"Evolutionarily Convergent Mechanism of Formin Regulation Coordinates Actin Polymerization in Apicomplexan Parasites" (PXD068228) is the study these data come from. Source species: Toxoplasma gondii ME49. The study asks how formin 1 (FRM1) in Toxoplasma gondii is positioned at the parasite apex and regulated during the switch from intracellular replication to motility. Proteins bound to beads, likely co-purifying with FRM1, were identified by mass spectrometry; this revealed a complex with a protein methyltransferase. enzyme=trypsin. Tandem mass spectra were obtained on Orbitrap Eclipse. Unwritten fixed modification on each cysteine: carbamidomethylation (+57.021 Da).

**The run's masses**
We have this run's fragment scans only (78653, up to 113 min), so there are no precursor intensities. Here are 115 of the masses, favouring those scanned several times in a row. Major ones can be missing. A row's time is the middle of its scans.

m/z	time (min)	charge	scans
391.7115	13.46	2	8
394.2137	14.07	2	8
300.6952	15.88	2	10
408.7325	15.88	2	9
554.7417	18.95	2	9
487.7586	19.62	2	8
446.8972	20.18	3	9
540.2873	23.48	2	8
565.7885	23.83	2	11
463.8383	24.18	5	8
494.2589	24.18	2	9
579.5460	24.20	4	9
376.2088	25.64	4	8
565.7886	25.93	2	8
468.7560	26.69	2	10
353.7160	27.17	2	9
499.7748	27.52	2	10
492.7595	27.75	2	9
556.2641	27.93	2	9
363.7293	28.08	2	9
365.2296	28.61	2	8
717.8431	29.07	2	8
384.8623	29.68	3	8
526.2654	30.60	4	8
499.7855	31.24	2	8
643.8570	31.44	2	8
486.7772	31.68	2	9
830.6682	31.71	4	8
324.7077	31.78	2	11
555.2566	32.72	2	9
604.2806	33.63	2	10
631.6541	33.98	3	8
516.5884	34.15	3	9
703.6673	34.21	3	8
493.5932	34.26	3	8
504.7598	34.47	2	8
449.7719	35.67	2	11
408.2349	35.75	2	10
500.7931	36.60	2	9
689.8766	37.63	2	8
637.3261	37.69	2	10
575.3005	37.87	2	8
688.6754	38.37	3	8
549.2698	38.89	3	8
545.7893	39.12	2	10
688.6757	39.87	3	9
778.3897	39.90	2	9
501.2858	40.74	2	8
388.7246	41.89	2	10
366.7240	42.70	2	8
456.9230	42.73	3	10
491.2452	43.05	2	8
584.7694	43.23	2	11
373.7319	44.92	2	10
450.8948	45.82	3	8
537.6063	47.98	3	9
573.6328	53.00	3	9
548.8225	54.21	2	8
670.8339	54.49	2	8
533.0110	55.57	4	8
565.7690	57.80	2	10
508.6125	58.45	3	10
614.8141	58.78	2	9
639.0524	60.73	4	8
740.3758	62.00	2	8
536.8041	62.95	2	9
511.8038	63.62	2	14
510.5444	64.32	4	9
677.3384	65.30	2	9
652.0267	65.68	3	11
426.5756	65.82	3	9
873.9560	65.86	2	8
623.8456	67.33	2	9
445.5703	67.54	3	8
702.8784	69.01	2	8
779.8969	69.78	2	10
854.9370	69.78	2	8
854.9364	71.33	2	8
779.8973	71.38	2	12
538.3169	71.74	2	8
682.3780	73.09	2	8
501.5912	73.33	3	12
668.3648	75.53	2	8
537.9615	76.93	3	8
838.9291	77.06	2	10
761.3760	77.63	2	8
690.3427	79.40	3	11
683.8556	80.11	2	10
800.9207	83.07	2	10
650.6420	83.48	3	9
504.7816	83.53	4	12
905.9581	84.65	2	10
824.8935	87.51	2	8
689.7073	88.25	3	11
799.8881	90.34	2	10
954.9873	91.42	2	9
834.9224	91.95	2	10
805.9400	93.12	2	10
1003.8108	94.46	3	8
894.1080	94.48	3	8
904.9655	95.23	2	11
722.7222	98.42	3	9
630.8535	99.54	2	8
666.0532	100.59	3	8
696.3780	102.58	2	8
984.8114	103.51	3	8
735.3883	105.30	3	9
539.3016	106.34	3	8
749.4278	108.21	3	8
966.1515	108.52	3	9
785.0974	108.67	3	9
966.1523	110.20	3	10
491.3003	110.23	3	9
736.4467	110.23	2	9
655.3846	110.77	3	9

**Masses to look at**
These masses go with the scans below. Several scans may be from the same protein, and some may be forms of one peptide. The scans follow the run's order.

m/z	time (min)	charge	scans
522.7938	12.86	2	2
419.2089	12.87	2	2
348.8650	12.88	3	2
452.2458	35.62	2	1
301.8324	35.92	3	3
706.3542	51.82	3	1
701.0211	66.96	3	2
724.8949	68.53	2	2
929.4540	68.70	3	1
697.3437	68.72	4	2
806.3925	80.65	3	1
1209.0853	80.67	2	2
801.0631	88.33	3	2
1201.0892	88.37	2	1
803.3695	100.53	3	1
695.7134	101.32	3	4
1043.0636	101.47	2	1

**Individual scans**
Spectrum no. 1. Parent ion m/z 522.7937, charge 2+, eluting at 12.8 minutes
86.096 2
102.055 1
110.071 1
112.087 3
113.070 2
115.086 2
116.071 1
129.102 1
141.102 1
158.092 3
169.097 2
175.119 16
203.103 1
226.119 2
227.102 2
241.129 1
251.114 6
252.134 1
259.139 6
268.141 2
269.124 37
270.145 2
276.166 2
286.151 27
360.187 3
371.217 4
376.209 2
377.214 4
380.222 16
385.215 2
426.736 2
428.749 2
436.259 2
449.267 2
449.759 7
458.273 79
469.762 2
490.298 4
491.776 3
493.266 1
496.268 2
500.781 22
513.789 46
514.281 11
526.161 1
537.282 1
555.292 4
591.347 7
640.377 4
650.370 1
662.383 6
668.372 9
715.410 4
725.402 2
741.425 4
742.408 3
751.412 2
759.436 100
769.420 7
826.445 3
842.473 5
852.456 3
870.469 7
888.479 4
Identified fragments:
y1 +R	175.119
y2 +T	276.166
y3 +T	377.214
y4 +I	490.298
y5 +T	591.347
y6 +A	662.383
y7 +P	759.436
y7++	380.222
y8++ +R	458.273
b2 +ER	286.151
b5 +PAT	555.292
b6 +I	668.372
b7 +T	769.420
b7++	385.215
b8 +T	870.469
y1-NH3	158.092
y2-NH3	259.139
y3-NH3	360.187
y7-H2O	741.425
y7-NH3	742.408
y7-H2O++	371.217
y8-H2O++	449.267
y8-NH3++	449.759
b2-H2O	268.141
b2-NH3	269.124
b5-H2O	537.282
b7-H2O	751.412
b7-H2O++	376.209
b8-H2O	852.456
b8-H2O++	426.736
a1	102.055
a6	640.377
a8	842.473
precursor-H2O++	513.789
precursor-NH3++	514.281
int PA-CO	141.102
int PA	169.097
int TT	203.103
int PAT-H2O	252.134
int PAT	270.145
immonium L/I	86.096
immonium R-NH3	112.087
Best hit: ERPATITTR (0.99)
From: Rhoptry neck protein RON8 (RON8, S8F1T4)

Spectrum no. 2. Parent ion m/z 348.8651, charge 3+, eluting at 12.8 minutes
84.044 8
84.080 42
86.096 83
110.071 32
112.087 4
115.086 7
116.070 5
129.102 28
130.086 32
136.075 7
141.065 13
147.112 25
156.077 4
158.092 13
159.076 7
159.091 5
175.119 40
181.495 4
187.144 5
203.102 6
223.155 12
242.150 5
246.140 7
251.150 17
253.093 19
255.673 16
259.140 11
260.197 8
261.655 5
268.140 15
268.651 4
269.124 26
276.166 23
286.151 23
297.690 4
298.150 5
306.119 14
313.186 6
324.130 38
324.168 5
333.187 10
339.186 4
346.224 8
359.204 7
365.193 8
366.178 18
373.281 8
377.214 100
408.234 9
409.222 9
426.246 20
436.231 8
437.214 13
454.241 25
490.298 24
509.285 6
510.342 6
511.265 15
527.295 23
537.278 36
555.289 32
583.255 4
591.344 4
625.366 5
Same neutral mass as scan 1, in a different charge state and at about the same time. The peaks in common include scan 1's b2, b5, y1, y2, y3, y4 and y5.
Identified fragments:
y1 +R	175.119
y2 +T	276.166
y3 +T	377.214
y4 +I	490.298
y5 +T	591.344
b2 +ER	286.151
b4 +PA	454.241
b5 +T	555.289
y1-NH3	158.092
y2-NH3	259.140
y3-H2O	359.204
b2-H2O	268.140
b2-NH3	269.124
b3-H2O	365.193
b3-NH3	366.178
b4-H2O	436.231
b4-NH3	437.214
b5-H2O	537.278
a4	426.246
a5	527.295
int TT	203.102
immonium E-H2O	84.044
immonium L/I	86.096
immonium R-NH3	112.087
Best hit: ERPATITTR (0.99)
From: Rhoptry neck protein RON8 (RON8, S8F1T4)

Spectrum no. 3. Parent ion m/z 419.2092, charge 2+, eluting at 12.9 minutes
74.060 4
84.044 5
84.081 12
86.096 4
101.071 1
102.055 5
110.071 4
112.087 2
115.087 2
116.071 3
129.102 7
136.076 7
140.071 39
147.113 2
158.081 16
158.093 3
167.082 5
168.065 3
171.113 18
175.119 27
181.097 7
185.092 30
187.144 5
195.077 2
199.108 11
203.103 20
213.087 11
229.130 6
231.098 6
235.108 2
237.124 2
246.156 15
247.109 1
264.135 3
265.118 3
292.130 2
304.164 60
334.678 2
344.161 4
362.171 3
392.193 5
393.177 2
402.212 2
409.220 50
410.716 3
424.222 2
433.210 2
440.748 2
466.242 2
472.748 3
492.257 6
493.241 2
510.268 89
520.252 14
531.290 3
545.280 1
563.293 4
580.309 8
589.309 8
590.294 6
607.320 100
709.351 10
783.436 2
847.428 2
Identified fragments:
y1 +R	175.119
y2 +A	246.156
y3 +Y	409.220
y4 +T	510.268
y5 +P	607.320
y5++	304.164
b2 +ET	231.098
y1-NH3	158.093
y2-NH3	229.130
y3-NH3	392.193
y4-H2O	492.257
y4-NH3	493.241
y5-H2O	589.309
y5-NH3	590.294
b2-H2O	213.087
a1	102.055
a2	203.103
int TP-CO	171.113
int TP-H2O	181.097
int TP	199.108
int YA	235.108
int TY-CO	237.124
int TY-H2O	247.109
int TY	265.118
int PTY-H2O	344.161
int PTY	362.171
int PTYA	433.210
immonium T	74.060
immonium E-H2O	84.044
immonium R-NH3	112.087
immonium Y	136.076
Best hit: ETPTYAR (0.99)
From: Rhoptry neck protein RON8 (RON8, S8F1T4)

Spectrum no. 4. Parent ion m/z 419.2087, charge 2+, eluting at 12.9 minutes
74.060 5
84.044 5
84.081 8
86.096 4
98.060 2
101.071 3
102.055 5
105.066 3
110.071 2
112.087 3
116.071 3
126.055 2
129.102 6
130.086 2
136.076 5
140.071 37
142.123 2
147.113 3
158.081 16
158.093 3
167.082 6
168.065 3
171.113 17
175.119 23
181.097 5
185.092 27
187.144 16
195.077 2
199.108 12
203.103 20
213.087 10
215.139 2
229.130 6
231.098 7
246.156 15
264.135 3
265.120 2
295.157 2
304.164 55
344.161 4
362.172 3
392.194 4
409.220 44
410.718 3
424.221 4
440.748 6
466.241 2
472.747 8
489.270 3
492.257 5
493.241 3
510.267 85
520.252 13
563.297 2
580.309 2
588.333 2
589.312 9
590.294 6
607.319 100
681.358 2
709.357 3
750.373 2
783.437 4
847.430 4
Same precursor as scan 3 and at about the same time. Recurring here: that scan's b2, y1, y2, y3, y4, y5 and y5++.
Identified fragments:
y1 +R	175.119
y2 +A	246.156
y3 +Y	409.220
y4 +T	510.267
y5 +P	607.319
y5++	304.164
b2 +ET	231.098
y1-NH3	158.093
y2-NH3	229.130
y3-NH3	392.194
y4-H2O	492.257
y4-NH3	493.241
y5-H2O	589.312
y5-NH3	590.294
y5-H2O++	295.157
b2-H2O	213.087
a1	102.055
a2	203.103
int TP-CO	171.113
int TP-H2O	181.097
int TP	199.108
int TY	265.120
int PTY-H2O	344.161
int PTY	362.172
immonium T	74.060
immonium E-H2O	84.044
immonium R-NH3	112.087
immonium Y	136.076
Best hit: ETPTYAR (0.99)
From: Rhoptry neck protein RON8 (RON8, S8F1T4)

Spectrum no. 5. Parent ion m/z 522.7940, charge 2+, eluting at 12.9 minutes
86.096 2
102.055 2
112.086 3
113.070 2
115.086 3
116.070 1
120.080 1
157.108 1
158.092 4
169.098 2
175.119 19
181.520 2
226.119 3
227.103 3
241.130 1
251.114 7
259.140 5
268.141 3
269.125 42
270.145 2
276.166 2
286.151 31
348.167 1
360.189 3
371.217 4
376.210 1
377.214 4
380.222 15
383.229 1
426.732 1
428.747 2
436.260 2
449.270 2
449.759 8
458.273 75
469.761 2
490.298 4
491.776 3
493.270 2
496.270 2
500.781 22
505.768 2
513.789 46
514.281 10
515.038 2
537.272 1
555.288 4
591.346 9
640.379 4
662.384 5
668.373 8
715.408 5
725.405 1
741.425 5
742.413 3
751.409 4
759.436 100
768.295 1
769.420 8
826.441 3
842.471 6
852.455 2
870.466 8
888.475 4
The same neutral mass as scan 2, in a different charge state and at about the same time. The peaks in common include that scan's b2, b5, y1, y2, y3, y4 and y5.
Identified fragments:
y1 +R	175.119
y2 +T	276.166
y3 +T	377.214
y4 +I	490.298
y5 +T	591.346
y6 +A	662.384
y7 +P	759.436
y7++	380.222
y8++ +R	458.273
b2 +ER	286.151
b5 +PAT	555.288
b6 +I	668.373
b7 +T	769.420
b8 +T	870.466
y1-H2O	157.108
y1-NH3	158.092
y2-NH3	259.140
y3-NH3	360.189
y7-H2O	741.425
y7-NH3	742.413
y7-H2O++	371.217
y8-H2O++	449.270
y8-NH3++	449.759
b2-H2O	268.141
b2-NH3	269.125
b7-H2O	751.409
b7-H2O++	376.210
b8-H2O	852.455
b8-H2O++	426.732
a1	102.055
a6	640.379
a8	842.471
precursor-H2O++	513.789
precursor-NH3++	514.281
int PA	169.098
int PAT	270.145
int PATI	383.229
immonium L/I	86.096
immonium R-NH3	112.086
Best hit: ERPATITTR (0.99)
From: Rhoptry neck protein RON8 (RON8, S8F1T4)

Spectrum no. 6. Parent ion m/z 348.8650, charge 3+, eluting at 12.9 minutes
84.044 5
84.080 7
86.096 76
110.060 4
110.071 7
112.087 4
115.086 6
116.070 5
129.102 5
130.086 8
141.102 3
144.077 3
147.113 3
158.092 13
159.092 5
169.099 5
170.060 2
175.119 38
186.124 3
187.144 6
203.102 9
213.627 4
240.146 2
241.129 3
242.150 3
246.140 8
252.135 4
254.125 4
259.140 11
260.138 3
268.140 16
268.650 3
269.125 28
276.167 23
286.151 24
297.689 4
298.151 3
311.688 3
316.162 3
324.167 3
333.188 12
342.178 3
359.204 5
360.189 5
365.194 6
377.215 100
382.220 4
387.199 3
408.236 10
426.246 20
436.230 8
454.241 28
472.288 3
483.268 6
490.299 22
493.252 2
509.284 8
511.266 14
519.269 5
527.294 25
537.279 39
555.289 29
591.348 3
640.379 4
The same neutral mass as scan 5, at another charge and at about the same time. Recurring here: scan 5's b2, b5, y1, y2, y3, y4 and y5.
Identified fragments:
y1 +R	175.119
y2 +T	276.167
y3 +T	377.215
y4 +I	490.299
y5 +T	591.348
b2 +ER	286.151
b4 +PA	454.241
b5 +T	555.289
y1-NH3	158.092
y2-NH3	259.140
y3-H2O	359.204
y3-NH3	360.189
y4-H2O	472.288
b2-H2O	268.140
b2-NH3	269.125
b3-H2O	365.194
b4-H2O	436.230
b5-H2O	537.279
a4	426.246
a5	527.294
int PA-CO	141.102
int PA	169.099
int TT	203.102
immonium E-H2O	84.044
immonium L/I	86.096
immonium R-NH3	112.087
Best hit: ERPATITTR (0.99)
From: Rhoptry neck protein RON8 (RON8, S8F1T4)

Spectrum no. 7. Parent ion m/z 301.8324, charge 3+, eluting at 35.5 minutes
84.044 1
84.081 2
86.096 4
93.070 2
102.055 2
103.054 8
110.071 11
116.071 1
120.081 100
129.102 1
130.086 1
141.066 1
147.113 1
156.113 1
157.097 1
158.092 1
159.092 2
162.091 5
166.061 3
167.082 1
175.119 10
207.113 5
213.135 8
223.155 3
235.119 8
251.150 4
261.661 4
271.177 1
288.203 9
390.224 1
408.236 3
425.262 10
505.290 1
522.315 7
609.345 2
Identified fragments:
y1 +R	175.119
y2 +L	288.203
y3 +H	425.262
y3++	213.135
y4 +P	522.315
y4++	261.661
y5 +S	609.345
y1-NH3	158.092
y2-NH3	271.177
y3-NH3	408.236
y4-NH3	505.290
int HL-CO	223.155
int PH	235.119
int HL	251.150
immonium L/I	86.096
immonium H	110.071
immonium F	120.081
Best hit: FFSPHLR (0.99)
From: Rhoptry neck protein RON8 (RON8, S8F1T4)

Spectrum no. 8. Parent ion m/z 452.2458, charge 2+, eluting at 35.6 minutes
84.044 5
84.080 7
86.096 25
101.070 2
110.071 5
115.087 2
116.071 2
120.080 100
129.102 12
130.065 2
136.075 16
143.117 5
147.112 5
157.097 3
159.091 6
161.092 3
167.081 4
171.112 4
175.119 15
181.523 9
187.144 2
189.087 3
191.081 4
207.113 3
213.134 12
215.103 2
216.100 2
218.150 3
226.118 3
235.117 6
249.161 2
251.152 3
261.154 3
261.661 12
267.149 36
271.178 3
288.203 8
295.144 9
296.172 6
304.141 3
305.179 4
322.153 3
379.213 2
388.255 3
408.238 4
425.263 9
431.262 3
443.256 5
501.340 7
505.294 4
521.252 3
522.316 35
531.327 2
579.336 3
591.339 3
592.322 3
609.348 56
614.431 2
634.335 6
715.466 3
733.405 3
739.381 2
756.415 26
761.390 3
The same neutral mass as scan 7, in a different charge state and at about the same time. Recurring here: scan 7's y1, y2, y3, y4, y4++ and y5.
Identified fragments:
y1 +R	175.119
y2 +L	288.203
y3 +H	425.263
y4 +P	522.316
y4++	261.661
y5 +S	609.348
y5++	305.179
y6 +F	756.415
b2 +FF	295.144
y2-NH3	271.178
y3-NH3	408.238
y4-NH3	505.294
y5-H2O	591.339
y5-NH3	592.322
y5-H2O++	296.172
a2	267.149
int PH	235.117
int HL	251.152
int SPH-H2O	304.141
int SPH	322.153
immonium L/I	86.096
immonium H	110.071
immonium F	120.080
Best hit: FFSPHLR (0.99)
From: Rhoptry neck protein RON8 (RON8, S8F1T4)

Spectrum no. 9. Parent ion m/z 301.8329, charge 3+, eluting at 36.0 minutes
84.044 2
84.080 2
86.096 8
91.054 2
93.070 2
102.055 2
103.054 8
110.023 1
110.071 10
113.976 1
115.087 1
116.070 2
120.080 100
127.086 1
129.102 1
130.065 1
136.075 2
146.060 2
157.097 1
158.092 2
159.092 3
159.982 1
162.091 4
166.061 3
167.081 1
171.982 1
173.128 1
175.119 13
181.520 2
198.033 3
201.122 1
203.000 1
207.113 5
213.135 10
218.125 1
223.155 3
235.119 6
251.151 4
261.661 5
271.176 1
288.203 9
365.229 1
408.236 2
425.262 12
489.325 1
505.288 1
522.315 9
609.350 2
Same neutral mass as scan 8, at another charge and at about the same time. Shared peaks include scan 8's y1, y2, y3, y4, y4++ and y5.
Identified fragments:
y1 +R	175.119
y2 +L	288.203
y3 +H	425.262
y3++	213.135
y4 +P	522.315
y4++	261.661
y5 +S	609.350
y1-NH3	158.092
y2-NH3	271.176
y3-NH3	408.236
y4-NH3	505.288
int HL-CO	223.155
int PH	235.119
int HL	251.151
immonium L/I	86.096
immonium H	110.071
immonium F	120.080
Best hit: FFSPHLR (0.99)
From: Rhoptry neck protein RON8 (RON8, S8F1T4)

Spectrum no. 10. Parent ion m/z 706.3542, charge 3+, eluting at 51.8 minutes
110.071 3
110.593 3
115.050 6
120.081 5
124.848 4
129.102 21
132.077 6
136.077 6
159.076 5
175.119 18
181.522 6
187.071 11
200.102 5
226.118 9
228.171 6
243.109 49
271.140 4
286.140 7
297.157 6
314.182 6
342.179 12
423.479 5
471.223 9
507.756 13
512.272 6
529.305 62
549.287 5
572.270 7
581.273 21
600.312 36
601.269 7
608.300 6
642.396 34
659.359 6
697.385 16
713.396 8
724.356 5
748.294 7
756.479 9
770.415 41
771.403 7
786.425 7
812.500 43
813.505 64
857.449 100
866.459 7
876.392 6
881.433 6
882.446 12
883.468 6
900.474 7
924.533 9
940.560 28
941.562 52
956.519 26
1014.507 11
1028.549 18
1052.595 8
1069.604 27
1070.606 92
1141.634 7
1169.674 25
Identified fragments:
y1 +R	175.119
y5	600.312
y6 +I	713.396
y7 +G	770.415
y8 +S	857.449
y9 +V	956.519
b2 +DA	187.071
b3 +V	286.140
b7	786.425
b9 +NN	1014.507
b9++	507.756
b10++ +M[Oxidation]	581.273
b8-H2O	882.446
b10-H2O++	572.270
a2	159.076
int APQ	297.157
immonium F	120.081
Best hit: DAVKPQFNNM[Oxidation]VSGIAPQER (0.99)
From: Rhoptry neck protein RON8 (RON8, S8F1T4)
Probable second peptide in the scan: GGQVEQGILPGTVR [z=2] - b2 115.050, b3 243.109, b4 342.179, b5 471.223, y6 642.396, y8 812.500, y9 940.560, y10 1069.604

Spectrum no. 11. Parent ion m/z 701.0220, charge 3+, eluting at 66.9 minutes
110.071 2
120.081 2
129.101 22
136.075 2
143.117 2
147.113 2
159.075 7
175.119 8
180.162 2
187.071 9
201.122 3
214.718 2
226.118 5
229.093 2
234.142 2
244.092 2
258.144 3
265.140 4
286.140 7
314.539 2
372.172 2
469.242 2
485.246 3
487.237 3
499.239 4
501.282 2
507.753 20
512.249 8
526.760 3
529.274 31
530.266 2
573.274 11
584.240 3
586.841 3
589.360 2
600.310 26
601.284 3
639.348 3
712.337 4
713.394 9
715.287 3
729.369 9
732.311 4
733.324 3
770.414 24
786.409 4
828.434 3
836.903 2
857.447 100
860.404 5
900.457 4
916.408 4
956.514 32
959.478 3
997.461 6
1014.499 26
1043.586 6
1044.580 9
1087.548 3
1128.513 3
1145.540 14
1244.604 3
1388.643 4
Relative to scan 10, the neutral mass is about 16.00 Da lighter. Recurring here: that scan's b9, b9++, y1, y5, y6, y7, y8 and y9. Moved by the same mass, divided by the ion's charge: scan 10's b10++ to 573.274.
Identified fragments:
y1 +R	175.119
y4 +PQE	529.274
y4++	265.140
y5 +A	600.310
y6 +I	713.394
y7 +G	770.414
y8 +S	857.447
y9 +V	956.514
y10 +M	1087.548
b2 +DA	187.071
b3 +V	286.140
b6 +KPQ	639.348
b7 +F	786.409
b8 +N	900.457
b9 +N	1014.499
b9++	507.753
b10 +M	1145.540
b10++	573.274
b11 +V	1244.604
y4-NH3	512.249
b9-NH3++	499.239
b10-NH3	1128.513
a2	159.075
a3	258.144
int PQ	226.118
int NN	229.093
int KPQF	501.282
int PQFNNM	732.311
immonium F	120.081
Best hit: DAVKPQFNNMVSGIAPQER (0.99)
From: Rhoptry neck protein RON8 (RON8, S8F1T4)

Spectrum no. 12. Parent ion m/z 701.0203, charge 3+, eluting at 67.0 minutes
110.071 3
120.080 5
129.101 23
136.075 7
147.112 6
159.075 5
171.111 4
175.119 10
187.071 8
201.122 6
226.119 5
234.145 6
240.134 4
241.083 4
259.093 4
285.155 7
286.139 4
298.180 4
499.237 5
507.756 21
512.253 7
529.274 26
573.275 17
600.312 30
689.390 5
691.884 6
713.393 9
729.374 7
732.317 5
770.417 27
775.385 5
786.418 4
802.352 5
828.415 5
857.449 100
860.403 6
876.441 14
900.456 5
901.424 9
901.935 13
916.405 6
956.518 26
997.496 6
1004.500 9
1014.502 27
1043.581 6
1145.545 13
The same precursor as scan 11 and at about the same time. The peaks in common include scan 11's b10++, y1, y4, y5, y6, y7, y8 and y9.
Identified fragments:
y1 +R	175.119
y4 +PQE	529.274
y5 +A	600.312
y6 +I	713.393
y7 +G	770.417
y8 +S	857.449
y9 +V	956.518
b2 +DA	187.071
b3 +V	286.139
b7	786.418
b8 +N	900.456
b9 +N	1014.502
b9++	507.756
b10 +M	1145.545
b10++	573.275
y4-NH3	512.253
b9-NH3++	499.237
a2	159.075
int AV	171.111
int PQ	226.119
int PQFNNM	732.317
immonium F	120.080
Best hit: DAVKPQFNNMVSGIAPQER (0.99)
From: Rhoptry neck protein RON8 (RON8, S8F1T4)

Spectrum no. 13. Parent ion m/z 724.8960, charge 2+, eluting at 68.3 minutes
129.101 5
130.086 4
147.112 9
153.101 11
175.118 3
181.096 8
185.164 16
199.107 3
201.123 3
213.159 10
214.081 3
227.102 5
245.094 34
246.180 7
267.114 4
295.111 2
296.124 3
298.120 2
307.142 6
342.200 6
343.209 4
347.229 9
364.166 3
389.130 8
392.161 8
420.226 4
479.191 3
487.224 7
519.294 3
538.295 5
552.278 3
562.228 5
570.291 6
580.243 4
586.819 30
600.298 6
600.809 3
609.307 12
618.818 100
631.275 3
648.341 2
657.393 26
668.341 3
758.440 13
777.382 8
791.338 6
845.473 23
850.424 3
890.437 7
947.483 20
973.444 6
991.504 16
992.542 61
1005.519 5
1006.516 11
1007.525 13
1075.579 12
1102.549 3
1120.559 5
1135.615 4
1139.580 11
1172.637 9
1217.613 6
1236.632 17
Identified fragments:
y1 +K	147.112
y2 +V	246.180
y3 +T	347.229
y6 +PNV	657.393
y7 +T	758.440
y8 +S	845.473
y9 +F	992.542
y10 +M[Oxidation]	1139.580
y10++	570.291
y11 +P	1236.632
y11++	618.818
b2 +IV	213.159
b10	1102.549
y1-H2O	129.101
y1-NH3	130.086
y10-CH4SO	1075.579
y10-CH4SO++	538.295
y11-CH4SO	1172.637
y11-CH4SO++	586.819
a2	185.164
int TP-H2O	181.096
int TP	199.107
int VT	201.123
int PM[Oxidation]	245.094
int M[Oxidation]F-CO	267.114
int M[Oxidation]F	295.111
int PM[Oxidation]F	392.161
int PM[Oxidation]FST	580.243
Best hit: IVPM[Oxidation]FSTPNVTVK (0.99)
From: Rhoptry neck protein RON8 (RON8, S8F1T4)
Probable second peptide in the scan: GSSPETLEEVLCK [z=2] - y2 307.142, y3 420.226, y4 519.294, y5 648.341, y6 777.382, y9 1120.559, y10 1217.613

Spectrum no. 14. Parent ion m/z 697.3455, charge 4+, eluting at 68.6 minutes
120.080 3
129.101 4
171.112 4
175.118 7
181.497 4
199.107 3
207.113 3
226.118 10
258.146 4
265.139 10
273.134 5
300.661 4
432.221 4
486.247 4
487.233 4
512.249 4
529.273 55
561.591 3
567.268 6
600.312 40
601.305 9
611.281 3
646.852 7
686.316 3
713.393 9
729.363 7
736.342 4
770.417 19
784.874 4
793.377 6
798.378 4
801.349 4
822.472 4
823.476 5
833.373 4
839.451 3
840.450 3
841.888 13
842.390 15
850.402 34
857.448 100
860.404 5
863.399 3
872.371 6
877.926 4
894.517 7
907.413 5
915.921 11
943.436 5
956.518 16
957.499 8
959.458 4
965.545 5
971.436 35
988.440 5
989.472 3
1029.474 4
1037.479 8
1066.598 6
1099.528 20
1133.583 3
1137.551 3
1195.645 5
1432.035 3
Against scan 11, this peptide measures about 685.31 Da heavier. The peaks in common include that scan's y1, y4, y4++, y5, y6, y7, y8 and y9. Shifted by that mass, divided by the ion's charge: scan 11's b2 to 872.371 (b7 here), b3 to 971.436 (b8 here), b9++ to 850.402 (b14++ here), b10++ to 915.921 (b15++ here).
Identified fragments:
y1 +R	175.118
y3 +QE	432.221
y4 +P	529.273
y4++	265.139
y5 +A	600.312
y5++	300.661
y6 +I	713.393
y7 +G	770.417
y8 +S	857.448
y9 +V	956.518
y11++ +NM	601.305
b7	872.371
b8 +V	971.436
b9 +K	1099.528
b13++	793.377
b14++ +N	850.402
b14+++	567.268
b15++ +M	915.921
b18++ +VSG	1037.479
y4-NH3	512.249
b13-NH3++	784.874
b14-NH3++	841.888
b15-NH3++	907.413
a2	273.134
a8	943.436
int AV	171.112
int PQ	226.118
int SGI	258.146
int PQFN	487.233
immonium F	120.080
b14-NH3++ M+1	842.390
Best hit: NWNDRDAVKPQFNNMVSGIAPQER (0.90)
From: Rhoptry neck protein RON8 (RON8, S8F1T4)

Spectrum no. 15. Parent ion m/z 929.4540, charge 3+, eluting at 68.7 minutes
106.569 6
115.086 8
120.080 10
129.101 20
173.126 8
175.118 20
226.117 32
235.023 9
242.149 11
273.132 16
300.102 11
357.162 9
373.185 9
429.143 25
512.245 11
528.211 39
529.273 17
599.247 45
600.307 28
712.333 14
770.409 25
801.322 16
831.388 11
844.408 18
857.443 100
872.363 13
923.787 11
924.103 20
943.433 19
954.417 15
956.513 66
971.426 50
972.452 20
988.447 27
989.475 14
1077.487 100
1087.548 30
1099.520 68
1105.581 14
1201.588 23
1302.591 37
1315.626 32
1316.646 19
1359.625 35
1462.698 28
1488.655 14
Same neutral mass as scan 14, in a different charge state and at about the same time. Recurring here: that scan's b8, b9, y1, y4, y5, y7, y8 and y9.
Identified fragments:
y1 +R	175.118
y4 +PQE	529.273
y5 +A	600.307
y7 +GI	770.409
y8 +S	857.443
y9 +V	956.513
y10 +M	1087.548
y11 +N	1201.588
y12 +N	1315.626
y13 +F	1462.698
y15++ +PQ	844.408
b6	801.322
b7 +A	872.363
b8 +V	971.426
b9 +K	1099.520
y4-NH3	512.245
a2	273.132
a8	943.433
int PQ	226.117
int GIA	242.149
int PQF	373.185
immonium F	120.080
Best hit: NWNDRDAVKPQFNNMVSGIAPQER (0.99)
From: Rhoptry neck protein RON8 (RON8, S8F1T4)

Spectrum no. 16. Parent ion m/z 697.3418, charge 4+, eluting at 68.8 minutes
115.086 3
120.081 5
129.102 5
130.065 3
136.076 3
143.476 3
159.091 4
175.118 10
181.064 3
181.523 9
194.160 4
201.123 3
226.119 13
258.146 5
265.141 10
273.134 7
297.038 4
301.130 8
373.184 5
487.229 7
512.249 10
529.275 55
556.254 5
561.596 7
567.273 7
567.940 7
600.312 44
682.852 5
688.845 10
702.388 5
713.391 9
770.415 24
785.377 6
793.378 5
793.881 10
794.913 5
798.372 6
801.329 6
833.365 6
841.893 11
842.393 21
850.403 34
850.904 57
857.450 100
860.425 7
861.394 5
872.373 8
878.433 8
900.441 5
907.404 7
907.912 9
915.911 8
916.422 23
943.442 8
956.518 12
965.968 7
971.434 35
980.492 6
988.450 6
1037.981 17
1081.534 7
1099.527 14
Same neutral mass as scan 15, at another charge and at about the same time. The peaks in common include scan 15's b8, b9, y1, y4, y5, y7, y8 and y9.
Identified fragments:
y1 +R	175.118
y4 +PQE	529.275
y4++	265.141
y5 +A	600.312
y6 +I	713.391
y7 +G	770.415
y8 +S	857.450
y9 +V	956.518
b2 +NW	301.130
b6	801.329
b7 +A	872.373
b8 +V	971.434
b9 +K	1099.527
b13++	793.378
b14++ +N	850.403
b14+++	567.273
b15++ +M	915.911
y4-NH3	512.249
b14-NH3++	841.893
b15-NH3++	907.404
a2	273.134
a8	943.442
int PQ	226.119
int SGI	258.146
int PQFN	487.229
immonium F	120.081
immonium W	159.091
b13++ M+1	793.881
b14-NH3++ M+1	842.393
b14++ M+1	850.904
b15-NH3++ M+1	907.912
Best hit: NWNDRDAVKPQFNNMVSGIAPQER (0.99)
From: Rhoptry neck protein RON8 (RON8, S8F1T4)

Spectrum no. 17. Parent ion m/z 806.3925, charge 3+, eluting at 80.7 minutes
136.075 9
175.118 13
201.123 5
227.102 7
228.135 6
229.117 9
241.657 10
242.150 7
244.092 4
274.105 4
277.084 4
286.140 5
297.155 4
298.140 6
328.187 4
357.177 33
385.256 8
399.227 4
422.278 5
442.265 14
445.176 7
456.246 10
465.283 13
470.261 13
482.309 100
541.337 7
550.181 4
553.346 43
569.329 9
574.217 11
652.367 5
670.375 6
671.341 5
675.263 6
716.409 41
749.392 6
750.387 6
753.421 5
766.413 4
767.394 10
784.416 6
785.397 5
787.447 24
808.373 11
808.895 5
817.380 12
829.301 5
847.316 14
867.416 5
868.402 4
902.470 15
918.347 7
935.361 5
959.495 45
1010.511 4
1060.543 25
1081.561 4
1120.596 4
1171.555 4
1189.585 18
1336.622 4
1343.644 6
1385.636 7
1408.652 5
Identified fragments:
y1 +R	175.118
y3 +PI	385.256
y4 +P	482.309
y4++	241.657
y5 +A	553.346
y6 +Y	716.409
y7 +A	787.447
y8 +D	902.470
y9 +G	959.495
y10 +T	1060.543
y11 +E	1189.585
y12 +M[Oxidation]	1336.622
y15++ +PEA	817.380
b3 +AGI	242.150
b4 +D	357.177
b5 +I	470.261
b6 +V	569.329
b7 +T	670.375
b8 +N	784.416
b10 +PE	1010.511
b11 +A	1081.561
y4-NH3	465.283
y15-H2O++	808.373
b7-H2O	652.367
b8-H2O	766.413
b8-NH3	767.394
a5	442.265
a6	541.337
int VT	201.123
int PE	227.102
int ID	229.117
int GDA	244.092
int TGD	274.105
int M[Oxidation]E	277.084
int GID	286.140
int PEA	298.140
int DIV	328.187
int GIDI	399.227
int PEAM[Oxidation]	445.176
int PEAM[Oxidation]E	574.217
int PEAM[Oxidation]ET	675.263
immonium Y	136.075
Best hit: AGIDIVTNPEAM[Oxidation]ETGDAYAPPIR (0.99)
From: Rhoptry neck protein RON8 (RON8, S8F1T4)

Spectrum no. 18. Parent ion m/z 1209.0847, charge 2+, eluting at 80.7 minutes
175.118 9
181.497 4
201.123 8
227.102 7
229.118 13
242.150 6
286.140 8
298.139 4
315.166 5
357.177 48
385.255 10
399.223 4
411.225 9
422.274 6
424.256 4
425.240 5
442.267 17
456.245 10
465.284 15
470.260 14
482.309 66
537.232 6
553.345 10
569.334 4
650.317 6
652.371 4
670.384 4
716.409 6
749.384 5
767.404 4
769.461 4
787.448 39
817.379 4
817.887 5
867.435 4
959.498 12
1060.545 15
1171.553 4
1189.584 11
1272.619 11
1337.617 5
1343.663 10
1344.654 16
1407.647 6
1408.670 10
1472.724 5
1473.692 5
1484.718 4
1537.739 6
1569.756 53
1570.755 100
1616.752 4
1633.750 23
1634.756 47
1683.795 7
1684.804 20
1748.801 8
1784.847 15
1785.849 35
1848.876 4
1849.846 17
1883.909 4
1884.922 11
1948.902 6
Same neutral mass as scan 17, in a different charge state and at about the same time. Shared peaks include scan 17's y4, y5, y6, y7, y9, y10, y11 and y15++.
Identified fragments:
y1 +R	175.118
y3 +PI	385.255
y4 +P	482.309
y5 +A	553.345
y6 +Y	716.409
y7 +A	787.448
y9 +GD	959.498
y10 +T	1060.545
y11 +E	1189.584
y13 +AM[Oxidation]	1407.647
y15 +PE	1633.750
y15++	817.379
b3 +AGI	242.150
b4 +D	357.177
b5 +I	470.260
b6 +V	569.334
b7 +T	670.384
y4-NH3	465.284
y12-CH4SO	1272.619
y13-CH4SO	1343.663
y15-CH4SO	1569.756
y16-CH4SO	1683.795
y17-CH4SO	1784.847
y18-CH4SO	1883.909
b7-H2O	652.371
a5	442.267
int GID	286.140
int PEA	298.139
int VTN	315.166
int GIDI	399.223
y15++ M+1	817.887
Best hit: AGIDIVTNPEAM[Oxidation]ETGDAYAPPIR (0.99)
From: Rhoptry neck protein RON8 (RON8, S8F1T4)

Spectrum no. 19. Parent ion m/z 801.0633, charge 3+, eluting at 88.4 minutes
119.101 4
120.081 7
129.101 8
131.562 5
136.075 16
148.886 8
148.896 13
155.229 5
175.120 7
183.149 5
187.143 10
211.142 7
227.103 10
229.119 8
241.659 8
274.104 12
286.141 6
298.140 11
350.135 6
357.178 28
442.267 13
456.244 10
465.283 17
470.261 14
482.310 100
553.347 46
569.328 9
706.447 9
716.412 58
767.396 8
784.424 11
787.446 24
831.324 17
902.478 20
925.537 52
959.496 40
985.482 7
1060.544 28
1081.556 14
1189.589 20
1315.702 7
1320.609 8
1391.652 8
Relative to scan 18, this peptide measures about 15.99 Da lighter. Shared peaks include scan 18's y1, y4, y5, y6, y7, y9, y10 and y11. Shifted by that mass: that scan's y13 to 1391.652.
Identified fragments:
y1 +R	175.120
y4 +PPI	482.310
y4++	241.659
y5 +A	553.347
y6 +Y	716.412
y7 +A	787.446
y8 +D	902.478
y9 +G	959.496
y10 +T	1060.544
y11 +E	1189.589
y13 +AM	1391.652
b4	357.178
b5 +I	470.261
b6 +V	569.328
b8 +TN	784.424
b11 +PEA	1081.556
y4-NH3	465.283
b8-NH3	767.396
a5	442.267
int PI-CO	183.149
int PI	211.142
int PE	227.103
int ID	229.119
int TGD	274.104
int GID	286.141
int PEA	298.140
int DAY	350.135
immonium Y	136.075
Best hit: AGIDIVTNPEAMETGDAYAPPIR (0.99)
From: Rhoptry neck protein RON8 (RON8, S8F1T4)

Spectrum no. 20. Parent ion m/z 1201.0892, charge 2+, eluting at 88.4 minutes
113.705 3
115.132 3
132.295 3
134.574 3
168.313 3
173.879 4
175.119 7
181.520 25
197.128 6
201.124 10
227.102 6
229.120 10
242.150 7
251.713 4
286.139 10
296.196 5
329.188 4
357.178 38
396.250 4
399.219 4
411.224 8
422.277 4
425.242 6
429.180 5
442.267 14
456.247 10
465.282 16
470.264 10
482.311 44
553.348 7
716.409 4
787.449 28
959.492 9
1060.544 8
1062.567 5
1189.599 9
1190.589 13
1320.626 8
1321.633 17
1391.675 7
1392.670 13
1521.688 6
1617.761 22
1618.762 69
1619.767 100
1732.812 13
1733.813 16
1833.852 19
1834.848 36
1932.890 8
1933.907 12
Same neutral mass as scan 19, at another charge and at about the same time. The peaks in common include that scan's y4, y5, y6, y7, y9, y10, y11 and y13.
Identified fragments:
y1 +R	175.119
y4 +PPI	482.311
y5 +A	553.348
y6 +Y	716.409
y7 +A	787.449
y9 +GD	959.492
y10 +T	1060.544
y11 +E	1189.599
y12 +M	1320.626
y13 +A	1391.675
y15 +PE	1617.761
b3 +AGI	242.150
b4 +D	357.178
b5 +I	470.264
y4-NH3	465.282
a5	442.267
int GID	286.139
int PEAM	429.180
Best hit: AGIDIVTNPEAMETGDAYAPPIR (0.99)
From: Rhoptry neck protein RON8 (RON8, S8F1T4)

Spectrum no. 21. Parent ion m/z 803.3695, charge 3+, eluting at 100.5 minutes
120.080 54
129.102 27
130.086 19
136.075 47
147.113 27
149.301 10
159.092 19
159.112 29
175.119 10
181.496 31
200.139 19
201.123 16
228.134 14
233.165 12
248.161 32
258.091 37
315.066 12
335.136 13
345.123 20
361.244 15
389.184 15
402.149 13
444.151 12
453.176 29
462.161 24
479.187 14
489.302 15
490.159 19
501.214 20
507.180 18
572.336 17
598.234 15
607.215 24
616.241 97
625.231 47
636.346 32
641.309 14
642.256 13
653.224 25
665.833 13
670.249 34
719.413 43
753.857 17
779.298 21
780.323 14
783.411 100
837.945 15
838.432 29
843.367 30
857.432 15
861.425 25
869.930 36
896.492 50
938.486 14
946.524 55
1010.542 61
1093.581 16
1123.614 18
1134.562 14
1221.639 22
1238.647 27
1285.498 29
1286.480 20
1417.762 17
Identified fragments:
y1 +K	147.113
y2 +T	248.161
y3 +L	361.244
y4 +Q	489.302
y5 +M[Oxidation]	636.346
y6 +F	783.411
y7 +L	896.492
y8 +N	1010.542
y9 +I	1123.614
y10 +D	1238.647
y15++	869.930
b5	507.180
b6 +Y	670.249
b12	1285.498
y1-H2O	129.102
y1-NH3	130.086
y6-CH4SO	719.413
y10-NH3	1221.639
y13-CH4SO	1417.762
y15-NH3++	861.425
b5-NH3	490.159
b6-NH3	653.224
a5	479.187
a6	642.256
int IN-CO	200.139
int IN	228.134
int PC	258.091
int GNY	335.136
int PCS	345.123
int M[Oxidation]QL	389.184
int PCSGV	501.214
int PCSGVD	616.241
immonium F	120.080
immonium Y	136.075
Best hit: GDGNYYPCSGVDINLFM[Oxidation]QLTK (0.99)
From: Rhoptry neck protein RON8 (RON8, S8F1T4)

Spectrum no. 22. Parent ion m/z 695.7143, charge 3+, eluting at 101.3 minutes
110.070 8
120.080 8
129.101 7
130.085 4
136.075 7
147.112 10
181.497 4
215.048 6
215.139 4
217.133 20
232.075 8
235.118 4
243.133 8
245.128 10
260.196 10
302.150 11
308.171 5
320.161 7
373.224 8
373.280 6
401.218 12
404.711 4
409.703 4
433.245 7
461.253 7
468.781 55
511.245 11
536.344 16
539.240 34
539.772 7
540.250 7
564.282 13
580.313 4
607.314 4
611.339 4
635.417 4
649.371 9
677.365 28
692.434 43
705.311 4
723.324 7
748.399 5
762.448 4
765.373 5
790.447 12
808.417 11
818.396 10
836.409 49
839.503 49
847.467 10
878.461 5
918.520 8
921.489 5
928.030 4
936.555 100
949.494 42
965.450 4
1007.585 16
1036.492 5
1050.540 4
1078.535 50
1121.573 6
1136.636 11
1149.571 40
Identified fragments:
y1 +K	147.112
y2 +L	260.196
y3 +L	373.280
y4 +Y	536.344
y5 +V	635.417
y6 +G	692.434
y7 +F	839.503
y8 +P	936.555
y8++	468.781
y9 +A	1007.585
y10 +E	1136.636
b2 +AC	232.075
b5 +GIH	539.240
b7 +PS	723.324
b8 +L	836.409
b9 +L	949.494
b10 +E	1078.535
b10++	539.772
b11 +A	1149.571
y1-H2O	129.101
y1-NH3	130.085
y17-H2O++	918.520
b7-H2O	705.311
b8-H2O	818.396
b8-H2O++	409.703
a5	511.245
a8	808.417
a10	1050.540
a11	1121.573
int LE-CO	215.139
int PF-CO	217.133
int HP	235.118
int LE	243.133
int PF	245.128
int PFG	302.150
int GIH	308.171
int GVY	320.161
int PFGV	401.218
int GVYL	433.245
int PFGVY	564.282
int PSLLEA	611.339
int PFGVYL	677.365
immonium H	110.070
immonium F	120.080
immonium Y	136.075
Best hit: ACGIHPSLLEAPFGVYLLK (0.99)
From: Rhoptry neck protein RON8 (RON8, S8F1T4)

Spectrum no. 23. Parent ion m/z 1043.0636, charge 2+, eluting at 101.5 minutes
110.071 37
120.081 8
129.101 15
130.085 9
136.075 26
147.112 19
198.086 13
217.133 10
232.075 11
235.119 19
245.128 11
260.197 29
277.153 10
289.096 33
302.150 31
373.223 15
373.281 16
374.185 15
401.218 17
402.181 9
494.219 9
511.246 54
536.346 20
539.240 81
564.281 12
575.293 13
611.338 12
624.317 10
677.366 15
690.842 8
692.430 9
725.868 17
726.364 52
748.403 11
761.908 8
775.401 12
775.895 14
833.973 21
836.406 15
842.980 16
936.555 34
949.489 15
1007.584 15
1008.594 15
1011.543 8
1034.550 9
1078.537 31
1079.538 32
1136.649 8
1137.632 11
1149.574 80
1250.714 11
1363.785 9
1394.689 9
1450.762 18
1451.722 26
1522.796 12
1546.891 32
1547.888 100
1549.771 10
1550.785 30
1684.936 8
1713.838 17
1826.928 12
The same neutral mass as scan 22, at another charge and at about the same time. Shared peaks include that scan's y1, y2, y3, y4, y6, y8, y9 and y10.
Identified fragments:
y1 +K	147.112
y2 +L	260.197
y3 +L	373.281
y4 +Y	536.346
y6 +GV	692.430
y8 +PF	936.555
y9 +A	1007.584
y10 +E	1136.649
y14	1546.891
b2 +AC	232.075
b3 +G	289.096
b4 +I	402.181
b5 +H	539.240
b8 +PSL	836.406
b9 +L	949.489
b10 +E	1078.537
b11 +A	1149.574
b11++	575.293
b14++ +PFG	725.868
b15 +V	1549.771
b15++	775.401
y1-H2O	129.101
y1-NH3	130.085
y15-NH3++	833.973
a4	374.185
a5	511.246
precursor-NH3++	1034.550
int PF-CO	217.133
int HP	235.119
int PF	245.128
int YL	277.153
int PFG	302.150
int PFGV	401.218
int PFGVY	564.281
int PSLLEA	611.338
int PFGVYL	677.366
immonium H	110.071
immonium F	120.081
immonium Y	136.075
y9 M+1	1008.594
b10 M+1	1079.538
Best hit: ACGIHPSLLEAPFGVYLLK (0.99)
From: Rhoptry neck protein RON8 (RON8, S8F1T4)

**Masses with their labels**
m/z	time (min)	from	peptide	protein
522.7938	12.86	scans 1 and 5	ERPATITTR	RON8
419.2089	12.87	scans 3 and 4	ETPTYAR	RON8
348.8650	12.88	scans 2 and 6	ERPATITTR	RON8
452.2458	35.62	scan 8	FFSPHLR	RON8
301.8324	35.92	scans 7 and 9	FFSPHLR	RON8
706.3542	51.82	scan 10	DAVKPQFNNM[Oxidation]VSGIAPQER	RON8
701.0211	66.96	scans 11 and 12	DAVKPQFNNMVSGIAPQER	RON8
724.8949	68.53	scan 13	IVPM[Oxidation]FSTPNVTVK	RON8
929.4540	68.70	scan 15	NWNDRDAVKPQFNNMVSGIAPQER	RON8
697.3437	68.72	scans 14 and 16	NWNDRDAVKPQFNNMVSGIAPQER	RON8
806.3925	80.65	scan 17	AGIDIVTNPEAM[Oxidation]ETGDAYAPPIR	RON8
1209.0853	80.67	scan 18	AGIDIVTNPEAM[Oxidation]ETGDAYAPPIR	RON8
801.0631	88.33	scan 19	AGIDIVTNPEAMETGDAYAPPIR	RON8
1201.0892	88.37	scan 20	AGIDIVTNPEAMETGDAYAPPIR	RON8
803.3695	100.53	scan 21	GDGNYYPCSGVDINLFM[Oxidation]QLTK	RON8
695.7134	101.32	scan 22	ACGIHPSLLEAPFGVYLLK	RON8
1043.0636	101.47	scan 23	ACGIHPSLLEAPFGVYLLK	RON8

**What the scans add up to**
- Scans 1, 2, 3, 4, 5, 6, 7, 8, 9, 10, 11, 12, 13, 14, 15, 16, 17, 18, 19, 20, 21, 22 and 23: 9 peptides of Rhoptry neck protein RON8 (RON8, S8F1T4). These scans cover residues 1799-1821, 1828-1851, 1863-1883, 1889-1914, 1944-1950 and 1995-2016 of its 2980 residues.